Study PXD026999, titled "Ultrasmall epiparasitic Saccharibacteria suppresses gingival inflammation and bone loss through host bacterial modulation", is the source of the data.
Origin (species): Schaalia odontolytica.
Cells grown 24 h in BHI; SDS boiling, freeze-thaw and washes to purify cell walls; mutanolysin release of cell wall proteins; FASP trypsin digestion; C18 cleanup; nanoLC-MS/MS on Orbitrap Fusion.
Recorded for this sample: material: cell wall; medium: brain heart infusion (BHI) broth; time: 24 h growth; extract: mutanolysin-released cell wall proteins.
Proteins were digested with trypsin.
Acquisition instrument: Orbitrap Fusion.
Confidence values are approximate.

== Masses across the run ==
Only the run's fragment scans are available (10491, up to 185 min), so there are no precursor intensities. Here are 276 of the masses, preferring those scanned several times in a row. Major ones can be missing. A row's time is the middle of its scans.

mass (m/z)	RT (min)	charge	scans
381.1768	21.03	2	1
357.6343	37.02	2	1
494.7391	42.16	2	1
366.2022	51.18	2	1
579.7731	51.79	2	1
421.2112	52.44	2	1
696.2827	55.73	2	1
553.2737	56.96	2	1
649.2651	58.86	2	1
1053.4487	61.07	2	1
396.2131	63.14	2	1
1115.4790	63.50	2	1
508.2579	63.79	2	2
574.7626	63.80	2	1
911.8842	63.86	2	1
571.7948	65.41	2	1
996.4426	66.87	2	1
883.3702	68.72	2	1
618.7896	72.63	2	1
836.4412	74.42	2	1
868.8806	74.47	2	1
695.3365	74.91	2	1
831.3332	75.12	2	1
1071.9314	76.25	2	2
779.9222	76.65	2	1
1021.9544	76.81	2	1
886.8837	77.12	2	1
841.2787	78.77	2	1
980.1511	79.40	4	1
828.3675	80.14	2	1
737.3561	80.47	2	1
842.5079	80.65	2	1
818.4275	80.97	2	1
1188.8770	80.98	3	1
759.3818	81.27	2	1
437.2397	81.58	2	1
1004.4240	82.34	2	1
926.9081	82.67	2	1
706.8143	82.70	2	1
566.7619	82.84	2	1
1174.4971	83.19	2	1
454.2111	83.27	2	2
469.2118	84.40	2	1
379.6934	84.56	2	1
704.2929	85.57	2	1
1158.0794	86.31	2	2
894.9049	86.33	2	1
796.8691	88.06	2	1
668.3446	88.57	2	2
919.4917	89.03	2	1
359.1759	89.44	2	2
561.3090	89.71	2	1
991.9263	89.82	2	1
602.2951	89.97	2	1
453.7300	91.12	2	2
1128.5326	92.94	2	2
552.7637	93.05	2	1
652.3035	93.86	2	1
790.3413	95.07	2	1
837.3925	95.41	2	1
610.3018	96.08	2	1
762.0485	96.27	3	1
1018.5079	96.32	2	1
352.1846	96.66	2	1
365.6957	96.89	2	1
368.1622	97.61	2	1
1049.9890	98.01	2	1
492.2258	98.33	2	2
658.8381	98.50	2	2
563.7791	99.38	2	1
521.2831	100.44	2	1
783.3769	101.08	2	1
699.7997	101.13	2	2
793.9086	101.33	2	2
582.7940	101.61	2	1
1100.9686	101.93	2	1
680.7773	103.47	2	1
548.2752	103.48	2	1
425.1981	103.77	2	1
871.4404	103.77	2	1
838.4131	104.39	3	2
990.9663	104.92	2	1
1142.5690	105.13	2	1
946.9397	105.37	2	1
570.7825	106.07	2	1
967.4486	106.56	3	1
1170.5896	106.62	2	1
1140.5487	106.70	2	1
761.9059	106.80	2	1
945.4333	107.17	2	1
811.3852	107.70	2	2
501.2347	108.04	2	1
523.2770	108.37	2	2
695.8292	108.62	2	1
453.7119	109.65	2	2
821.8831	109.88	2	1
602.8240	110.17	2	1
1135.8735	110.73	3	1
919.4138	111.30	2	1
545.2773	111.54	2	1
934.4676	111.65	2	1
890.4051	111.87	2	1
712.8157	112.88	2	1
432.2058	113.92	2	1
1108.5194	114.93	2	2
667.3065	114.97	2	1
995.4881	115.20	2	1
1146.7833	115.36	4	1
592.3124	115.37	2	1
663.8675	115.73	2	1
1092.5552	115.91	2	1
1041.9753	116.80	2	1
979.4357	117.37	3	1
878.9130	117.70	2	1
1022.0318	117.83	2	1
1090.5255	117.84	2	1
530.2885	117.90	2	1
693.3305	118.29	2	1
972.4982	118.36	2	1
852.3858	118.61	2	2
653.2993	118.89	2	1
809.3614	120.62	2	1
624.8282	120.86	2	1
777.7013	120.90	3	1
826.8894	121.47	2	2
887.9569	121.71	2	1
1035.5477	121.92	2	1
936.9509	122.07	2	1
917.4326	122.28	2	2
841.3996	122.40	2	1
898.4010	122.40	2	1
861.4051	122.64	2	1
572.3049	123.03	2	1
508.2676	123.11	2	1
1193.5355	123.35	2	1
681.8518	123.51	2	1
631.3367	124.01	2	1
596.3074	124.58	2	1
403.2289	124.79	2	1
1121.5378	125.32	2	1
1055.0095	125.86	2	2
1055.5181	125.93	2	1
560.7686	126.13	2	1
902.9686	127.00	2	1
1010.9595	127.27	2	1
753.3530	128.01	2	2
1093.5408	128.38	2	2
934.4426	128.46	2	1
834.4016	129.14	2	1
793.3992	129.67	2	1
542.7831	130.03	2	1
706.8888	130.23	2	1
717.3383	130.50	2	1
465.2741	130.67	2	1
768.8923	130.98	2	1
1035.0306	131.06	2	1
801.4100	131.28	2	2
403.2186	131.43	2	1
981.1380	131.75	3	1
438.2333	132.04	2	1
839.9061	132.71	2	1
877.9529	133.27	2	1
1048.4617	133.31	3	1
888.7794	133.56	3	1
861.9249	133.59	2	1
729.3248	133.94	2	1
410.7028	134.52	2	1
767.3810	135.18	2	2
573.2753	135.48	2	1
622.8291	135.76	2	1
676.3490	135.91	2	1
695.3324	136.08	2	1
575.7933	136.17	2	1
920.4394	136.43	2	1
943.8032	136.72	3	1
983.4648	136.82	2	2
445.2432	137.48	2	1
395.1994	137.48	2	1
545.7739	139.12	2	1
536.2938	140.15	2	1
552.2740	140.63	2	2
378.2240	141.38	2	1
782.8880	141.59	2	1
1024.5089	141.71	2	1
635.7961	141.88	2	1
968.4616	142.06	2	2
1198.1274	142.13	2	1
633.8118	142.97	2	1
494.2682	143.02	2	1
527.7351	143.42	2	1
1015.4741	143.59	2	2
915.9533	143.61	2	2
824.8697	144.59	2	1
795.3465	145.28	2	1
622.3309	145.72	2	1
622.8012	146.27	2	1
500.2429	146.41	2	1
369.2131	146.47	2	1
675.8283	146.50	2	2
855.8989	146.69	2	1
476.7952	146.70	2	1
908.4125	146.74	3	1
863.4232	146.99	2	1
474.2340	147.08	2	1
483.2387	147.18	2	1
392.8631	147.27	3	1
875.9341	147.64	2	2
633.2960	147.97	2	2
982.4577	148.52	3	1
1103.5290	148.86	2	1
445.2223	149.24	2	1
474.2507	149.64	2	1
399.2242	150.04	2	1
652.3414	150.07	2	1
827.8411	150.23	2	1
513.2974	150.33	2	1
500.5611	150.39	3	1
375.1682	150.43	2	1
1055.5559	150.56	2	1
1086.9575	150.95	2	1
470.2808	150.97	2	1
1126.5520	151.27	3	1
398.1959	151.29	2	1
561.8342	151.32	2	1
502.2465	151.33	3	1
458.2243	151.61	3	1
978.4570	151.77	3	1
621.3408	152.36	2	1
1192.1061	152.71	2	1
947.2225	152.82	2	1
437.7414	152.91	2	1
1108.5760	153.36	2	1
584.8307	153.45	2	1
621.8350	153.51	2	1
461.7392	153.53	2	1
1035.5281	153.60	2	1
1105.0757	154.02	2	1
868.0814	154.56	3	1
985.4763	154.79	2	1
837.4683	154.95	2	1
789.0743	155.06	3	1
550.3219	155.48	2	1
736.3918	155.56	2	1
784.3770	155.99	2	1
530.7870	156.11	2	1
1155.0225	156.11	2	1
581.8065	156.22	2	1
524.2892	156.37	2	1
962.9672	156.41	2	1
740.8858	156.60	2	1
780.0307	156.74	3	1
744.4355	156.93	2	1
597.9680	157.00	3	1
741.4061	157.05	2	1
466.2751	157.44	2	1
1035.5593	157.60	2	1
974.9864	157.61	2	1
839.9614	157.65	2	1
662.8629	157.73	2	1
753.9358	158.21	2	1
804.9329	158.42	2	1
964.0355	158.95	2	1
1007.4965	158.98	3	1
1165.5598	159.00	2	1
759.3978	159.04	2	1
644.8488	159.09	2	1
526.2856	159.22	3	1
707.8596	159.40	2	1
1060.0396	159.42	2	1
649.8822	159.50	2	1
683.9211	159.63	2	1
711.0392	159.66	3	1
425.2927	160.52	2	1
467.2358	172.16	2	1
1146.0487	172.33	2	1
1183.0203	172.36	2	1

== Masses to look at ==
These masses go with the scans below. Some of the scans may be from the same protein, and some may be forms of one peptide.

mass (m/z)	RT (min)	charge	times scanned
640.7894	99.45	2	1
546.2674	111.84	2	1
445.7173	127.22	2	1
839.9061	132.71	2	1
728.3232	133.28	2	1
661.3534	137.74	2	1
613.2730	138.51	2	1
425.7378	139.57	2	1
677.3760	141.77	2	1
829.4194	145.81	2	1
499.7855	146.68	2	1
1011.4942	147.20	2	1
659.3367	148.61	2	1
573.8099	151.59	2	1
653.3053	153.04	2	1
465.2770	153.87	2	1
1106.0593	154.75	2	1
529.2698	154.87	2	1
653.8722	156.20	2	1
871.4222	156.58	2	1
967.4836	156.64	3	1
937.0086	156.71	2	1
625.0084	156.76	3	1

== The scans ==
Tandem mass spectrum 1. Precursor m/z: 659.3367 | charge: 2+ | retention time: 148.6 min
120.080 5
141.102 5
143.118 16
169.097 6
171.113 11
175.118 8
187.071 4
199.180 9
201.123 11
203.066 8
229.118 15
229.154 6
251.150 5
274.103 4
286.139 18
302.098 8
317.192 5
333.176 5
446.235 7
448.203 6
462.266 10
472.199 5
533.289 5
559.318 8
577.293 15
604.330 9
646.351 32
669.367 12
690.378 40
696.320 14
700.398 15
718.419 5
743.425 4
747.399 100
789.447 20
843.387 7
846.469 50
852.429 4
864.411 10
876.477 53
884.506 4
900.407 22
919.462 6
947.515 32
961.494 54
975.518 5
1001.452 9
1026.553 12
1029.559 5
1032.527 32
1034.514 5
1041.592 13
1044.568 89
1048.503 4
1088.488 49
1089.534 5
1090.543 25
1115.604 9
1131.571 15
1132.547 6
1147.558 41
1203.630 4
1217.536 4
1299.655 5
Peak labels:
* 143.118 = a2+
* 171.113 = b2+
* 175.118 = y1+
* 286.139 = b3+
* 302.098 = int DAD
* 317.192 = y3+
* 446.235 = y4+
* 472.199 = b5+
* 559.318 = y5+
* 646.351 = y6+
* 747.399 = y7+
* 846.469 = y8+
* 961.494 = y9+
* 1032.527 = y10+
* 1147.558 = y11+
Rank 1: GLDADVTSIEAAR
Match confidence: high

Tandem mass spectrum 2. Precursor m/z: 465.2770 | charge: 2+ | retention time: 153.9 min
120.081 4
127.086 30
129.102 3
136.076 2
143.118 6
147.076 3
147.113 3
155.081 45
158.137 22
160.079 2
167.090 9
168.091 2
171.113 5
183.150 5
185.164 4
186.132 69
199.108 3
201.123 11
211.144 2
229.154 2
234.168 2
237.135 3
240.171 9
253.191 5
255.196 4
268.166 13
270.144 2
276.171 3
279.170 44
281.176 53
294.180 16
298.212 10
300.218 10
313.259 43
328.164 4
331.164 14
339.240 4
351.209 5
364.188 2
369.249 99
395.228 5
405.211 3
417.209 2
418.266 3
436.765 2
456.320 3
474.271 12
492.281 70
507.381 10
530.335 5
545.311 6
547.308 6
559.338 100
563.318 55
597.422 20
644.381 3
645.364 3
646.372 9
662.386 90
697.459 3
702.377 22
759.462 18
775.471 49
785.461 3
Peak labels:
* 120.081 = imm. F
* 127.086 = a2+
* 129.102 = y1-H2O+
* 147.113 = y1+
* 155.081 = b2+
* 240.171 = a3+
* 268.166 = b3+
* 270.144 = int APT
* 276.171 = y2-H2O+
* 294.180 = y2+
* 395.228 = y3+
* 436.765 = y8++
* 474.271 = y4-H2O+
* 492.281 = y4+
* 545.311 = y5-H2O+
* 563.318 = y5+
* 644.381 = y6-H2O+
* 645.364 = y6-NH3+
* 662.386 = y6+
* 775.471 = y7+
Rank 1: GPIVAPTFK
Match confidence: high

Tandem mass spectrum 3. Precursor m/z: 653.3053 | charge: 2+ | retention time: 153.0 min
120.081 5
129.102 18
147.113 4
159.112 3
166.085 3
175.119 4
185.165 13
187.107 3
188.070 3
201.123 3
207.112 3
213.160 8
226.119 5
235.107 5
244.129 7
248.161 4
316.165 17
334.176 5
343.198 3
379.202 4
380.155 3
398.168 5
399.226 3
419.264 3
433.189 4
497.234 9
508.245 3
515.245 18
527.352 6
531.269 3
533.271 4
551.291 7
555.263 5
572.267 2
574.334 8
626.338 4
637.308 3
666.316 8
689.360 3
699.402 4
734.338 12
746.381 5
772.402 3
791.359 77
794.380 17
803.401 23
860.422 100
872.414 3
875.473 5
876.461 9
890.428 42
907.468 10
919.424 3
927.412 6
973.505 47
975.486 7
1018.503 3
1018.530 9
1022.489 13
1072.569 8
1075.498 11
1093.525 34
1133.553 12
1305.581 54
Peak labels:
* 129.102 = y1-H2O+
* 147.113 = y1+
* 248.161 = y2+
* 343.198 = int DKV
* 379.202 = y3+
* 398.168 = b4-H2O+
* 497.234 = b5-H2O+
* 508.245 = y4+
* 515.245 = b5+
* 572.267 = b6+
* 734.338 = y6+
* 791.359 = y7+
* 872.414 = y8-H2O+
* 890.428 = y8+
* 927.412 = b9+
* 1018.530 = y9+
* 1133.553 = y10+
Rank 1: GDDKVGPEEMTK
Match confidence: high

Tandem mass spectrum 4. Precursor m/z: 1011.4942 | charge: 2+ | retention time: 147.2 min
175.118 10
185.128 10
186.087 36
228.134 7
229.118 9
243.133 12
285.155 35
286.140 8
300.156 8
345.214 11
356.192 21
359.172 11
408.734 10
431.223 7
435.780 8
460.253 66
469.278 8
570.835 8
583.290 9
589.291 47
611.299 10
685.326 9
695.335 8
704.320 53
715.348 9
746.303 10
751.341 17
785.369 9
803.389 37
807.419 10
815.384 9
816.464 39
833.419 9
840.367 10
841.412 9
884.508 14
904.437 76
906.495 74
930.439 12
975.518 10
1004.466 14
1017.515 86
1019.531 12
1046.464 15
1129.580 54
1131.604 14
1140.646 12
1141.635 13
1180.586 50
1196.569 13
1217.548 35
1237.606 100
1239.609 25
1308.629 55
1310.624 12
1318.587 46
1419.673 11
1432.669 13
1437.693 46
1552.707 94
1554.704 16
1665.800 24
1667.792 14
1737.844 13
Peak labels:
* 175.118 = y1+
* 185.128 = int AL
* 186.087 = b2+
* 228.134 = int QV
* 229.118 = int LD
* 285.155 = b3+
* 286.140 = int PST
* 300.156 = int ALD
* 356.192 = b4+
* 460.253 = y4+
* 469.278 = b5+
* 589.291 = y5+
* 695.335 = b7-H2O+
* 704.320 = y6+
* 785.369 = y7-H2O+
* 803.389 = y7+
* 841.412 = b9+
* 904.437 = y8+
* 1004.466 = b10+
* 1017.515 = y9+
* 1180.586 = y10+
* 1237.606 = y11+
* 1308.629 = y12+
* 1419.673 = y13-H2O+
* 1432.669 = b14+
* 1437.693 = y13+
* 1552.707 = y14+
* 1665.800 = y15+
Rank 1: GQVALDEAGYITVDEPSTR with an M+1 precursor
Match confidence: high

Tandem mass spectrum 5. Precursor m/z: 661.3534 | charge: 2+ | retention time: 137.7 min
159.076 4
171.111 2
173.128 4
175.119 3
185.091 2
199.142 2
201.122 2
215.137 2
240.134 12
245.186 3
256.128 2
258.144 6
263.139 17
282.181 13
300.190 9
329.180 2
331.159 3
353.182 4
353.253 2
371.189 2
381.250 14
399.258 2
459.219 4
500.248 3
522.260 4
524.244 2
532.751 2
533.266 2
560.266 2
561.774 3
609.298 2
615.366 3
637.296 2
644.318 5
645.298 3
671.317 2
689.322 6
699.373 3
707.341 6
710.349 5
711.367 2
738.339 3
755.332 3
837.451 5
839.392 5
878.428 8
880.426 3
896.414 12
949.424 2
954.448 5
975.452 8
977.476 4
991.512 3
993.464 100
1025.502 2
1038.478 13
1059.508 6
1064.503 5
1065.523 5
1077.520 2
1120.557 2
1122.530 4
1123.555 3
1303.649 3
Peak labels:
* 159.076 = b2+
* 245.186 = y2+
* 331.159 = b4+
* 399.258 = y4-H2O+
* 560.266 = b6+
* 615.366 = y6+
* 689.322 = b7-H2O+
* 707.341 = b7+
* 1059.508 = b11-H2O+
* 1077.520 = b11+
Rank 1: SAATTQFPTATIL
Match confidence: medium

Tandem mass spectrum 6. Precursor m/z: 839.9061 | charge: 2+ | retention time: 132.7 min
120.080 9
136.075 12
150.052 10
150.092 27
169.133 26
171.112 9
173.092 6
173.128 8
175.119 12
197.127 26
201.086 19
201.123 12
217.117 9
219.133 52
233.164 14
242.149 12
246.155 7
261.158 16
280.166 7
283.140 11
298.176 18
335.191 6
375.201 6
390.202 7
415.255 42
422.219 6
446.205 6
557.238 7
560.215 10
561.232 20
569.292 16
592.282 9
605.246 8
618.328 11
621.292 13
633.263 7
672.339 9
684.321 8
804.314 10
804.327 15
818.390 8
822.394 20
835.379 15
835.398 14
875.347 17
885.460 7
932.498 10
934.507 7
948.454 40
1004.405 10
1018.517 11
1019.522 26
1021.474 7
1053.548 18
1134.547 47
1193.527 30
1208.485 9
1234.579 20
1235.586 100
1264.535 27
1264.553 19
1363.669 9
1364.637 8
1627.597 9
Peak labels:
* 120.080 = imm. F
* 136.075 = imm. Y
* 201.123 = y2-H2O+
* 219.133 = y2+
* 233.164 = a2+
* 261.158 = b2+
* 280.166 = int PVT-H2O
* 283.140 = int PAN
* 298.176 = int PVT
* 390.202 = b3+
* 415.255 = y4+
* 446.205 = int PANY
* 561.232 = int PANYD
* 672.339 = b6+
* 835.398 = b7+
* 1021.474 = b9+
* 1193.527 = b11+
* 1264.553 = b12+
Rank 1: LFEPANYDAGDAPVTV
Match confidence: high

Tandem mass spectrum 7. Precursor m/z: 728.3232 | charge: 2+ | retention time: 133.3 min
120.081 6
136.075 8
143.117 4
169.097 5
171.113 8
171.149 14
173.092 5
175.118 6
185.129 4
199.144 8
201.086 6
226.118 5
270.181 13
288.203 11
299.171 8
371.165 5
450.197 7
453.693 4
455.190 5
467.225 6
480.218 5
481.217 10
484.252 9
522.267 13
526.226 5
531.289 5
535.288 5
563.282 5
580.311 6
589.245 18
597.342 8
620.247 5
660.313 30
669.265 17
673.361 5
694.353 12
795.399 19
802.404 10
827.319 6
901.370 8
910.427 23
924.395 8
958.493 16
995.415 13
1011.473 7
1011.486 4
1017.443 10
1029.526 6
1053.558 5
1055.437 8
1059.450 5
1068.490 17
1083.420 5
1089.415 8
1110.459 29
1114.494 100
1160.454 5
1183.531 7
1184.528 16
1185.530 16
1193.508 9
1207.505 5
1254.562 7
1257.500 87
Peak labels:
* 136.075 = imm. Y
* 173.092 = a2+
* 175.118 = y1+
* 201.086 = b2+
* 531.289 = y4+
* 694.353 = y5+
* 795.399 = y6+
* 910.427 = y7+
* 1011.473 = y8+
* 1068.490 = y9+
* 1183.531 = y10+
* 1184.528 = y10+ 13C
* 1185.530 = y10+ 13C2
* 1254.562 = y11+
Rank 1: EAADGTDTYELNR with an M+1 precursor
Match confidence: high

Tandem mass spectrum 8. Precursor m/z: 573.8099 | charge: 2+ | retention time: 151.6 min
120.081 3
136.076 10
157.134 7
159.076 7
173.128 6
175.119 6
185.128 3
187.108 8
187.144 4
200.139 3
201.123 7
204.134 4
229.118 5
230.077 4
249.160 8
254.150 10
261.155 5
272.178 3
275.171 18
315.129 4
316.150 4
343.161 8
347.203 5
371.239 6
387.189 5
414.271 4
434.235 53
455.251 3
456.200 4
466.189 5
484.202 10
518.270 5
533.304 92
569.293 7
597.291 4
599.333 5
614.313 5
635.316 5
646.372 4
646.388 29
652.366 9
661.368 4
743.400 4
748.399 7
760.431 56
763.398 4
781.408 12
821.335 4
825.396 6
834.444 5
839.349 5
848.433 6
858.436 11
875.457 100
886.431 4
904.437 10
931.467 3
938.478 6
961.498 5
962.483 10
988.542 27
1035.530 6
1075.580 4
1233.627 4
Peak labels:
* 159.076 = b2+
* 173.128 = int SL-CO
* 175.119 = y1+
* 187.108 = int VS
* 201.123 = int SL
* 229.118 = int LD
* 230.077 = int DN
* 254.150 = b3-H2O+
* 316.150 = int SLD
* 343.161 = int LDN
* 347.203 = y3+
* 387.189 = b4+
* 434.235 = y4+
* 484.202 = b5-NH3+
* 533.304 = y5+
* 597.291 = b6-NH3+
* 614.313 = b6+
* 646.388 = y6+
* 743.400 = y7-NH3+
* 760.431 = y7+
* 858.436 = y8-NH3+
* 875.457 = y8+
* 988.542 = y9+
* 1075.580 = y10+
Rank 1: ASLDNLVSATR
Match confidence: high

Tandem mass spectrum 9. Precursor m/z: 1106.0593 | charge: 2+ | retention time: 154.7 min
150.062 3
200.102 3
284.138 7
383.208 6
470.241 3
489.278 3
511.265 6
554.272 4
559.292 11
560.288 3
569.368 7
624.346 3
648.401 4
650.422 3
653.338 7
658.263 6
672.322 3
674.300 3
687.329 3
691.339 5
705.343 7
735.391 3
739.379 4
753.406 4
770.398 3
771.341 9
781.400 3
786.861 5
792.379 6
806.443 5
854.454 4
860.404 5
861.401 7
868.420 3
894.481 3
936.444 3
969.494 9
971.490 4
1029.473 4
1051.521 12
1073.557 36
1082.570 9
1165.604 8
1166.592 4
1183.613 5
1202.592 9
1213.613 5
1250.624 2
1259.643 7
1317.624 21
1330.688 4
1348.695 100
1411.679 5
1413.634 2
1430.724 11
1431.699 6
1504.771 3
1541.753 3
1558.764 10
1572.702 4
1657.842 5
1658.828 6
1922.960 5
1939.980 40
Peak labels:
* 200.102 = b3+
* 383.208 = int PWV
* 489.278 = y4+
* 511.265 = int PWVQ
* 554.272 = b6+
* 624.346 = int PWVQL
* 653.338 = b7+
* 674.300 = y6-NH3+
* 691.339 = y6+
* 739.379 = int PWVQLD
* 753.406 = a8+
* 781.400 = b8+
* 792.379 = y7+
* 894.481 = b9+
* 1073.557 = y10+
* 1202.592 = y11+
* 1317.624 = y12+
* 1430.724 = y13+
* 1541.753 = y14-NH3+
* 1558.764 = y14+
* 1657.842 = y15+
* 1922.960 = y17-H2O+
Rank 1: AAGAPWVQLDEPALTSDNLSR
Match confidence: high

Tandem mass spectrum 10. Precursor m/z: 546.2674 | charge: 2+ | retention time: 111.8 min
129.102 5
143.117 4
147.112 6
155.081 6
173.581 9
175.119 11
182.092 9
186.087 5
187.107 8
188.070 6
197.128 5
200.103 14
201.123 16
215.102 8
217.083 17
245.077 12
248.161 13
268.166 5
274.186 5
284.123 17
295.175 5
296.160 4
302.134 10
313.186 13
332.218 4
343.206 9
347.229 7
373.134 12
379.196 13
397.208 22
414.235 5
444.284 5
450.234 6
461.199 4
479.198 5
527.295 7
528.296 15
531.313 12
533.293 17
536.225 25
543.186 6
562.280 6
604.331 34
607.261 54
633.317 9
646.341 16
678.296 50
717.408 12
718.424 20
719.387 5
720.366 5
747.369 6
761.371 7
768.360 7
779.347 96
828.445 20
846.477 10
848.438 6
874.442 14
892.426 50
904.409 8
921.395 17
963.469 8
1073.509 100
Peak labels:
* 175.119 = y1+
* 182.092 = b2-H2O+
* 200.103 = b2+
* 295.175 = b3-H2O+
* 296.160 = b3-NH3+
* 313.186 = b3+
* 397.208 = b4-NH3+
* 414.235 = b4+
* 479.198 = y4+
* 536.225 = y5+
* 607.261 = y6+
* 678.296 = y7+
* 779.347 = y8+
* 892.426 = y9+
* 963.469 = y10+
Rank 1: QAITAAGSGC(cam)R
Match confidence: high

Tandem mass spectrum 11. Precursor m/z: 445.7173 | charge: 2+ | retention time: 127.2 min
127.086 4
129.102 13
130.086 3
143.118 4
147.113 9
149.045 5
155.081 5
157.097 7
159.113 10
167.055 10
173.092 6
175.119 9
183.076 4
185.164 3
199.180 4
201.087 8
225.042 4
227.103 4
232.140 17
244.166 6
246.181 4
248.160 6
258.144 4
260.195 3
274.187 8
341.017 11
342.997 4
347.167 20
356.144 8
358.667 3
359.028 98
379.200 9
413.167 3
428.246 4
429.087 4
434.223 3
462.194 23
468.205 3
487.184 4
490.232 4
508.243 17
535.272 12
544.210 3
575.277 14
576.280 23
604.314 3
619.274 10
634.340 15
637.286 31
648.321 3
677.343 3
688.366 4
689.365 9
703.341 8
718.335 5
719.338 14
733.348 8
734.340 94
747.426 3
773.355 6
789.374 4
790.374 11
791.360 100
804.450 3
Compared with scan 3, this peptide measures about 415.18 Da lighter. The peaks in common include scan 3's y1+, y2+, y3+, y4+, y6+ and y7+. Shifted by that mass: that scan's b6+ to 157.097 (b2+ here).
Peak labels:
* 127.086 = int GP-CO
* 129.102 = a2+
* 130.086 = y1-NH3+
* 147.113 = y1+
* 155.081 = int GP
* 157.097 = b2+
* 227.103 = int PE
* 248.160 = y2+
* 356.144 = int PEE
* 358.667 = y6-H2O++
* 379.200 = y3+
* 413.167 = int GPEE
* 487.184 = int PEEM
* 490.232 = y4-H2O+
* 508.243 = y4+
* 619.274 = y5-H2O+
* 637.286 = y5+
* 734.340 = y6+
* 773.355 = y7-H2O+
* 791.360 = y7+
Rank 1: VGPEEMTK
Match confidence: high

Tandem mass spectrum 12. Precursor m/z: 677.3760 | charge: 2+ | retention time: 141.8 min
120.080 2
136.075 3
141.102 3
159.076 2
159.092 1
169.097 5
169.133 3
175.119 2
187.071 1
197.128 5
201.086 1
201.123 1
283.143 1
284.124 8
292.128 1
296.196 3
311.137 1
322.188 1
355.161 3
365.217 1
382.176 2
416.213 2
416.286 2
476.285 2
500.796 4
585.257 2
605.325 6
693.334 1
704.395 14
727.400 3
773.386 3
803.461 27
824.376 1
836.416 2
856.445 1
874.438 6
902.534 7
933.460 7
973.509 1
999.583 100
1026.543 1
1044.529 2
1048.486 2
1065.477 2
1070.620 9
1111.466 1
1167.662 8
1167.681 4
Peak labels:
* 141.102 = int AP-CO
* 159.076 = a2+
* 169.097 = int AP
* 169.133 = int PV-CO
* 175.119 = y1+
* 187.071 = b2+
* 197.128 = int PV
* 201.123 = int TV
* 284.124 = b3+
* 296.196 = int PVV
* 355.161 = b4+
* 365.217 = int PAPV
* 476.285 = y4+
* 605.325 = y5+
* 704.395 = y6+
* 803.461 = y7+
* 902.534 = y8+
* 999.583 = y9+
* 1070.620 = y10+
* 1167.681 = y11+
Rank 1: DAPAPVVVETVTR
Match confidence: high

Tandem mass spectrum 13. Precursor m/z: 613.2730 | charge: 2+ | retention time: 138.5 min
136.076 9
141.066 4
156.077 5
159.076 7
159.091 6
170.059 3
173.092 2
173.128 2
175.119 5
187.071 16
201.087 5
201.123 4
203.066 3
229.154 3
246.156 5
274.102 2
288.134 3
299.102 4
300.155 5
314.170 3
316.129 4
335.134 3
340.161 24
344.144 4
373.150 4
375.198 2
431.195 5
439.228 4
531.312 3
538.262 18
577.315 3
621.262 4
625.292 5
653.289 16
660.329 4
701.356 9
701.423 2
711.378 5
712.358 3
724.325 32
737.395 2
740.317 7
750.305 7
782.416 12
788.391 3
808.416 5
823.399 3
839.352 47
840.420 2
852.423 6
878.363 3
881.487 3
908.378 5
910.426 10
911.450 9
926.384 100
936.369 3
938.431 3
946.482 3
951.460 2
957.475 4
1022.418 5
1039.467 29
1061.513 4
Peak labels:
* 136.076 = imm. Y
* 159.076 = a2+
* 173.092 = int EA-CO
* 173.128 = int LS-CO
* 175.119 = y1+
* 187.071 = b2+
* 201.087 = int EA
* 201.123 = int LS
* 203.066 = int SD
* 246.156 = y2+
* 274.102 = int SDA
* 300.155 = b3+
* 375.198 = y3+
* 538.262 = y4+
* 653.289 = y5+
* 724.325 = y6+
* 839.352 = y7+
* 908.378 = y8-H2O+
* 926.384 = y8+
* 1039.467 = y9+
Rank 1: GELSDADYEAR
Match confidence: high

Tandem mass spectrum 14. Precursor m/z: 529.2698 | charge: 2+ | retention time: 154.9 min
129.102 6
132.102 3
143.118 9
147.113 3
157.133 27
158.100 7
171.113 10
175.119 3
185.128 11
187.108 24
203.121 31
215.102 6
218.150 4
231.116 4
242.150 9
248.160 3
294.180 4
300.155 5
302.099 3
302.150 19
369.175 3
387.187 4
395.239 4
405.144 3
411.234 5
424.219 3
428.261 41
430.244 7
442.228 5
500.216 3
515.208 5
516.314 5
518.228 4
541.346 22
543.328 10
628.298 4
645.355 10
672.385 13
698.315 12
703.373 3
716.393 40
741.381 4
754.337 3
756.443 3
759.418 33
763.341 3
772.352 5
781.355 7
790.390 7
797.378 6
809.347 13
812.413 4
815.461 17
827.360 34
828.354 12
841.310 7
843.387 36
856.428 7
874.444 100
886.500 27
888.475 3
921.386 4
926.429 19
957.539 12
Peak labels:
* 302.099 = b3+
* 302.150 = y2+
* 430.244 = y3+
* 515.208 = b5+
* 543.328 = y4+
* 628.298 = b6+
* 756.443 = y6+
Rank 1: DGENVIKPW
Match confidence: low

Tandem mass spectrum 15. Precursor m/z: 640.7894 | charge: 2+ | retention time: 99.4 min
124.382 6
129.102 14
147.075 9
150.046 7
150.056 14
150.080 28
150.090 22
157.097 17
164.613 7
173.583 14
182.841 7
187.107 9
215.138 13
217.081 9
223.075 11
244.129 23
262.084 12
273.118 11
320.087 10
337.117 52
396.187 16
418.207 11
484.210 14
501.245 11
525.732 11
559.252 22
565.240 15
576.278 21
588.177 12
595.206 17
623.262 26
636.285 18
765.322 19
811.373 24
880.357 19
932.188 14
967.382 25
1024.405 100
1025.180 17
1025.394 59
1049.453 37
Peak labels:
* 129.102 = a2+
* 157.097 = b2+
* 187.107 = y2-NH3+
* 244.129 = int VGS
* 636.285 = y6+
* 765.322 = y7+
* 880.357 = y8+
* 967.382 = y9+
* 1024.405 = y10+
Rank 1: VGVGSDETSEDGK with an M+1 precursor
Match confidence: high

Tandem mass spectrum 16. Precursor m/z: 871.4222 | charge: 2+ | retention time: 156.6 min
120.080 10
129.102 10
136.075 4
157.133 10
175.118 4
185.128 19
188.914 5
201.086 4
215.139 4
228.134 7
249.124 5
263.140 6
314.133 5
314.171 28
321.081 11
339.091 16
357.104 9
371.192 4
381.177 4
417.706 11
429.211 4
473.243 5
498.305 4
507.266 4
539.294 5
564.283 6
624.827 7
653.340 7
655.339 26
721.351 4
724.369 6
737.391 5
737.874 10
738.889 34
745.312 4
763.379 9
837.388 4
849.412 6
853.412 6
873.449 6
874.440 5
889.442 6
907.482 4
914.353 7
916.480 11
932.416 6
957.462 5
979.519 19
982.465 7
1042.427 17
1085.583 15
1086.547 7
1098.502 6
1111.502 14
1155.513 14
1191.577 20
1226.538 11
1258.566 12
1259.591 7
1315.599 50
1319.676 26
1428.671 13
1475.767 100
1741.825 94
Peak labels:
* 120.080 = imm. F
* 157.133 = a2+
* 185.128 = b2+
* 314.171 = b3+
* 371.192 = int AELG
* 539.294 = y6+
* 653.340 = y8+
* 724.369 = y9+
* 853.412 = y10+
* 889.442 = b8+
* 982.465 = y11+
* 1111.502 = y12+
* 1258.566 = y13+
* 1315.599 = y14+
* 1428.671 = y15+
Rank 1: LAELGFEEEAGGHGAIAA
Match confidence: high

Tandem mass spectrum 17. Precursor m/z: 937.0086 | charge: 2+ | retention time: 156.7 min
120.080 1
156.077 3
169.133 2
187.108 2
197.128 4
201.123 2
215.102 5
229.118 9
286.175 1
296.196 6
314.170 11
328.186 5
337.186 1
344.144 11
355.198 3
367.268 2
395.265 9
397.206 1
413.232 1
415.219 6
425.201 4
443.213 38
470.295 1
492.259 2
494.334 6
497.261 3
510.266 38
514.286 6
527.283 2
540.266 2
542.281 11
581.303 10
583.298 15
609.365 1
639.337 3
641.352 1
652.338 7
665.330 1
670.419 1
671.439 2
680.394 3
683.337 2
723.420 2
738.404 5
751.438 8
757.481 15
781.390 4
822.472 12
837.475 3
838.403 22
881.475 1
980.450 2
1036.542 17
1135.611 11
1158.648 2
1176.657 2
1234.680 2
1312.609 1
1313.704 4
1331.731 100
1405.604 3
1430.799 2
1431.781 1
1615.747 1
Peak labels:
* 156.077 = y1+
* 169.133 = int VP-CO
* 187.108 = a2+
* 197.128 = int VP
* 201.123 = int TV
* 215.102 = b2+
* 229.118 = int VE
* 286.175 = a3+
* 296.196 = int VPV
* 314.170 = b3+
* 328.186 = int VEV
* 344.144 = int DVE
* 355.198 = int PGTV
* 395.265 = int VPVV
* 415.219 = a4+
* 425.201 = b4-H2O+
* 443.213 = b4+
* 492.259 = y5-H2O+
* 494.334 = int PVVVV
* 510.266 = y5+
* 514.286 = a5+
* 542.281 = b5+
* 581.303 = y6+
* 639.337 = b6+
* 652.338 = y7+
* 738.404 = b7+
* 781.390 = y8+
* 837.475 = b8+
* 838.403 = y9+
* 1036.542 = y11+
* 1135.611 = y12+
* 1234.680 = y13+
* 1331.731 = y14+
* 1430.799 = y15+
Rank 1: VDVEVPVVVVGEAAPGTVH
Match confidence: high

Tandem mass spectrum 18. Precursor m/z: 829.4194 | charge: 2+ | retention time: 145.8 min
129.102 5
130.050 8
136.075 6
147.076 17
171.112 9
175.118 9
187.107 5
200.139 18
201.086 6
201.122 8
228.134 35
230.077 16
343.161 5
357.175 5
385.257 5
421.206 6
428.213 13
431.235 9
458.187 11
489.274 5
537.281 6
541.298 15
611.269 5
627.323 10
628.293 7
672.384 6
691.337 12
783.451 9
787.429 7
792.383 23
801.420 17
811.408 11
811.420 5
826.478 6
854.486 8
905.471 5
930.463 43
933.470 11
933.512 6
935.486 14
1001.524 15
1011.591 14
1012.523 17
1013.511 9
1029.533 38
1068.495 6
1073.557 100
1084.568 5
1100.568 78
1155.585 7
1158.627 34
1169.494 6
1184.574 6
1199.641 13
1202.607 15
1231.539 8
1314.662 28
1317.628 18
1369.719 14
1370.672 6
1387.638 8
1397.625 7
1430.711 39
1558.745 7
Against scan 9, this peptide measures about 553.28 Da lighter. The peaks in common include scan 9's y4+, y6+, y7+, y10+, y11+, y12+ and y13+.
Peak labels:
* 175.118 = y1+
* 200.139 = a2+
* 228.134 = b2+
* 343.161 = int DNL
* 357.175 = int QLD
* 489.274 = y4+
* 537.281 = y10++
* 691.337 = y6+
* 792.383 = y7+
* 905.471 = y8+
* 1073.557 = y10+
* 1202.607 = y11+
* 1317.628 = y12+
* 1430.711 = y13+
Rank 1: VQLDEPALTSDNLSR
Match confidence: fairly high

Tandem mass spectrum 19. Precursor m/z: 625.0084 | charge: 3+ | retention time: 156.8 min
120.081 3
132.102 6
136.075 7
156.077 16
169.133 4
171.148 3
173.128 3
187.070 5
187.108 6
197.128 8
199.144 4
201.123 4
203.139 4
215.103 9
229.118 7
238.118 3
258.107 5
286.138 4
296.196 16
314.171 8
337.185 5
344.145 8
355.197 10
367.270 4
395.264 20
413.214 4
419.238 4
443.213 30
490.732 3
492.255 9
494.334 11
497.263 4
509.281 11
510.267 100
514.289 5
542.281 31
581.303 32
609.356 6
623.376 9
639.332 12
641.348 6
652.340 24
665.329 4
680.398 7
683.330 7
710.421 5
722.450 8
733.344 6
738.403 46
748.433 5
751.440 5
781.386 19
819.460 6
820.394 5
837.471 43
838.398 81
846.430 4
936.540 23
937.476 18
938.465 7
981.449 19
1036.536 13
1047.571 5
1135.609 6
Same neutral mass as scan 17, in a different charge state and at about the same time. The peaks in common include that scan's y1+, y5+, y6+, y7+, y8+, y9+, y11+ and y12+.
Peak labels:
* 156.077 = y1+
* 169.133 = int VP-CO
* 171.148 = int VV-CO
* 173.128 = int TV-CO
* 187.070 = int GE
* 187.108 = a2+
* 197.128 = int VP
* 199.144 = int VV
* 201.123 = int TV
* 215.103 = b2+
* 229.118 = int VE
* 258.107 = int GEA
* 286.138 = int VGE
* 296.196 = int VPV
* 314.171 = b3+
* 344.145 = int DVE
* 355.197 = int PGTV
* 395.264 = int VPVV
* 413.214 = y4+
* 443.213 = b4+
* 492.255 = y5-H2O+
* 494.334 = int PVVVV
* 510.267 = y5+
* 514.289 = a5+
* 542.281 = b5+
* 581.303 = y6+
* 639.332 = b6+
* 652.340 = y7+
* 738.403 = b7+
* 781.386 = y8+
* 819.460 = b8-H2O+
* 820.394 = y9-H2O+
* 837.471 = b8+
* 838.398 = y9+
* 936.540 = b9+
* 937.476 = y10+
* 1036.536 = y11+
* 1135.609 = y12+
Rank 1: VDVEVPVVVVGEAAPGTVH
Match confidence: high

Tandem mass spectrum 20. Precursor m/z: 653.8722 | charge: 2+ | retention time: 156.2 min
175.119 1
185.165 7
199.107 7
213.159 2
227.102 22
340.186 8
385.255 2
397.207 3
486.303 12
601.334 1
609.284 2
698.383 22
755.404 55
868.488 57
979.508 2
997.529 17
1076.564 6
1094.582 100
Peak labels:
* 175.119 = y1+
* 185.165 = a2+
* 199.107 = int TP
* 213.159 = b2+
* 227.102 = int PE
* 340.186 = int PEI
* 385.255 = y3+
* 397.207 = int PEIG
* 486.303 = y4+
* 601.334 = y5+
* 609.284 = int PEIGPD
* 698.383 = y6+
* 755.404 = y7+
* 868.488 = y8+
* 997.529 = y9+
* 1076.564 = y10-H2O+
* 1094.582 = y10+
Rank 1: LVPEIGPDTPLR
Match confidence: high

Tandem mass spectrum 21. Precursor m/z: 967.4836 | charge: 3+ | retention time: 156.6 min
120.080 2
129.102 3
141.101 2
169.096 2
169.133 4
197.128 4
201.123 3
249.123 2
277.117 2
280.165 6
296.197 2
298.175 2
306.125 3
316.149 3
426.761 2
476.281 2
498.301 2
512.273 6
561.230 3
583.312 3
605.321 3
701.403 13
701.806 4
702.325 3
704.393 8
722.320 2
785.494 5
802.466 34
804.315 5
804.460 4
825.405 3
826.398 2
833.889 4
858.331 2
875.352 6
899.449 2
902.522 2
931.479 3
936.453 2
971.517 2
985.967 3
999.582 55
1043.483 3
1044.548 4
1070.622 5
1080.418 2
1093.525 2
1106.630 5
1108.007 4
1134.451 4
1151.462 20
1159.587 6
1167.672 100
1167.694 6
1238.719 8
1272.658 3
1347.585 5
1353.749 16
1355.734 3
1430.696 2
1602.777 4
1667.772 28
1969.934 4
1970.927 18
Compared with scan 12, the neutral mass is about 1546.69 Da heavier. Recurring here: that scan's y4+, y5+, y6+, y8+, y9+, y10+ and y11+.
Peak labels:
* 120.080 = imm. F
* 141.101 = int PA-CO
* 169.096 = int PA
* 169.133 = int PV-CO
* 197.128 = int PV
* 201.123 = int VT
* 249.123 = a2+
* 277.117 = b2+
* 280.165 = int PVT-H2O
* 296.197 = int PVV
* 298.175 = int PVT
* 316.149 = int TVD
* 476.281 = y4+
* 512.273 = int PVTVD
* 561.230 = int PANYD
* 605.321 = y5+
* 704.393 = y6+
* 722.320 = b6+
* 902.522 = y8+
* 999.582 = y9+
* 1070.622 = y10+
* 1080.418 = b10+
* 1134.451 = b11-NH3+
* 1151.462 = b11+
* 1167.672 = y11+
* 1238.719 = y12+
* 1347.585 = b13+
* 1353.749 = y13+
Rank 1: FEPANYDAGDAPVTVDAPAPVVVETVTR
Match confidence: high

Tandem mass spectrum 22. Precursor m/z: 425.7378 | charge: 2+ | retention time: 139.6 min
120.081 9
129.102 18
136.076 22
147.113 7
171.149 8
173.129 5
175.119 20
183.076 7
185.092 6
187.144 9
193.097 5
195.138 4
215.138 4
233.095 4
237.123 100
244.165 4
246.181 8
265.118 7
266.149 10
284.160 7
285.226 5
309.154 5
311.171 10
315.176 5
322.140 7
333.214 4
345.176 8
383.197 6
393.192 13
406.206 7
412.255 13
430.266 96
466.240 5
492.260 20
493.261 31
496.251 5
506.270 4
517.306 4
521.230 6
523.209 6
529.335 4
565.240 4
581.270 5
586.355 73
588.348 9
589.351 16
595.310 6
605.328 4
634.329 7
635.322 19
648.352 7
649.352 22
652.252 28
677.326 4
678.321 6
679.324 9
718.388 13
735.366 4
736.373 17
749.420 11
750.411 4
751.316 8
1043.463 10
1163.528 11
Peak labels:
* 129.102 = y1-H2O+
* 136.076 = imm. Y
* 147.113 = y1+
* 185.092 = int PS
* 237.123 = a2+
* 246.181 = y2+
* 265.118 = b2+
* 266.149 = int VPS-H2O
* 284.160 = int VPS
* 322.140 = b3+
* 333.214 = y3+
* 412.255 = y4-H2O+
* 430.266 = y4+
* 529.335 = y5+
* 586.355 = y6+
* 749.420 = y7+
Rank 1: TYGVPSVK
Match confidence: high

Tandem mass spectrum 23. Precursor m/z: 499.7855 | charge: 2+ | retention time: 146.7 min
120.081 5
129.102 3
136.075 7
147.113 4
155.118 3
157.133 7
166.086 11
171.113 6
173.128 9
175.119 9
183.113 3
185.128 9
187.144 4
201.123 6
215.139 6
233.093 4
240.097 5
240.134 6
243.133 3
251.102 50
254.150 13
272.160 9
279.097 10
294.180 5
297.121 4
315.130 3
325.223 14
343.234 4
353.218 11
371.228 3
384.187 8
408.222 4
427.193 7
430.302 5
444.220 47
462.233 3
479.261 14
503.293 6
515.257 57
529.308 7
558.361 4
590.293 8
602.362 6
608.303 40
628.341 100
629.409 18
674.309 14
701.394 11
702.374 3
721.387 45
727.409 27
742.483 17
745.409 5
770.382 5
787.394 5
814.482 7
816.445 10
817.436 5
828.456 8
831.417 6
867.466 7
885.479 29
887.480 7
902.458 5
Peak labels:
* 157.133 = int LA-CO
* 171.113 = b2+
* 173.128 = int TV-CO
* 175.119 = y1+
* 183.113 = int TV-H2O
* 185.128 = int LA
* 201.123 = int TV
* 254.150 = b3-H2O+
* 272.160 = b3+
* 343.234 = a4+
* 353.218 = b4-H2O+
* 371.228 = b4+
* 427.193 = y4-NH3+
* 444.220 = y4+
* 515.257 = y5+
* 628.341 = y6+
* 727.409 = y7+
* 828.456 = y8+
* 867.466 = y9-H2O+
* 885.479 = y9+
Rank 1: LGTVLAPGDR
Match confidence: high

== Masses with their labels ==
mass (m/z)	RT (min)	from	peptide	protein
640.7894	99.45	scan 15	VGVGSDETSEDGK with an M+1 precursor	NADH-quinone oxidoreductase subunit NuoE (A0A2I1I218)
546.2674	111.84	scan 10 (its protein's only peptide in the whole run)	QAITAAGSGC(cam)R	trxB (rests on one peptide)
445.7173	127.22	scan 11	VGPEEMTK	5-methyltetrahydropteroyltriglutamate--homocysteine S-methyltransferase (A0A0V8RSW6)
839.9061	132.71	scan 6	LFEPANYDAGDAPVTV	ABC transporter permease (A0A0V8RQB6)
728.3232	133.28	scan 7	EAADGTDTYELNR with an M+1 precursor	ABC transporter permease (A0A0V8RQB6)
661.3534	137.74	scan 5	SAATTQFPTATIL (uncertain)	5-methyltetrahydropteroyltriglutamate--homocysteine S-methyltransferase (A0A0V8RSW6), if the peptide is right
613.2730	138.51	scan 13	GELSDADYEAR	5-methyltetrahydropteroyltriglutamate--homocysteine S-methyltransferase (A0A0V8RSW6)
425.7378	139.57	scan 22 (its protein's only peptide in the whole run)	TYGVPSVK	rsmA (rests on one peptide)
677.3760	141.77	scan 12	DAPAPVVVETVTR	ABC transporter permease (A0A0V8RQB6)
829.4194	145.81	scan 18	VQLDEPALTSDNLSR	5-methyltetrahydropteroyltriglutamate--homocysteine S-methyltransferase (A0A0V8RSW6)
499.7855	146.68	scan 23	LGTVLAPGDR	ABC transporter permease (A0A0V8RQB6)
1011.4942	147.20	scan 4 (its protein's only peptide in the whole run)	GQVALDEAGYITVDEPSTR with an M+1 precursor	trxB (rests on one peptide)
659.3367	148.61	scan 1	GLDADVTSIEAAR	5-methyltetrahydropteroyltriglutamate--homocysteine S-methyltransferase (A0A0V8RSW6)
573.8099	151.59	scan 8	ASLDNLVSATR	5-methyltetrahydropteroyltriglutamate--homocysteine S-methyltransferase (A0A0V8RSW6)
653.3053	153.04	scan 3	GDDKVGPEEMTK	5-methyltetrahydropteroyltriglutamate--homocysteine S-methyltransferase (A0A0V8RSW6)
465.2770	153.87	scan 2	GPIVAPTFK	NADH-quinone oxidoreductase subunit NuoE (A0A2I1I218)
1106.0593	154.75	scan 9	AAGAPWVQLDEPALTSDNLSR	5-methyltetrahydropteroyltriglutamate--homocysteine S-methyltransferase (A0A0V8RSW6)
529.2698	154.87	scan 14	DGENVIKPW (only a guess)	fucI, if the peptide is right
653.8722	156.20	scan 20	LVPEIGPDTPLR	5-methyltetrahydropteroyltriglutamate--homocysteine S-methyltransferase (A0A0V8RSW6)
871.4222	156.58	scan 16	LAELGFEEEAGGHGAIAA	fucI
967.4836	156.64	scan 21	FEPANYDAGDAPVTVDAPAPVVVETVTR	ABC transporter permease (A0A0V8RQB6)
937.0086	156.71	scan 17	VDVEVPVVVVGEAAPGTVH	rplY
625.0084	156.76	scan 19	VDVEVPVVVVGEAAPGTVH	rplY

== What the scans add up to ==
- Scans 1, 3, 8, 9, 11, 13, 18 and 20: 8 peptides of 5-methyltetrahydropteroyltriglutamate--homocysteine S-methyltransferase (APY09_06845, A0A0V8RSW6). These scans cover residues 108-119, 128-139, 204-224, 465-475, 671-683 and 753-763 of its 773 residues. Scan 5 may belong here too.
- Scans 2 and 15: 2 peptides of NADH-quinone oxidoreductase subunit NuoE (CYJ22_01485, A0A2I1I218). These scans cover residues 108-120 and 171-179 of its 236 residues.
- Scans 4 and 10: 2 peptides of Thioredoxin reductase (trxB, A0A857A6Q9). These scans cover residues 282-300 and 319-329 of its 345 residues.
- Scans 6, 7, 12, 21 and 23: 5 peptides of ABC transporter permease (APY09_07425, A0A0V8RQB6). These scans cover residues 61-89, 94-103 and 292-304 of its 396 residues.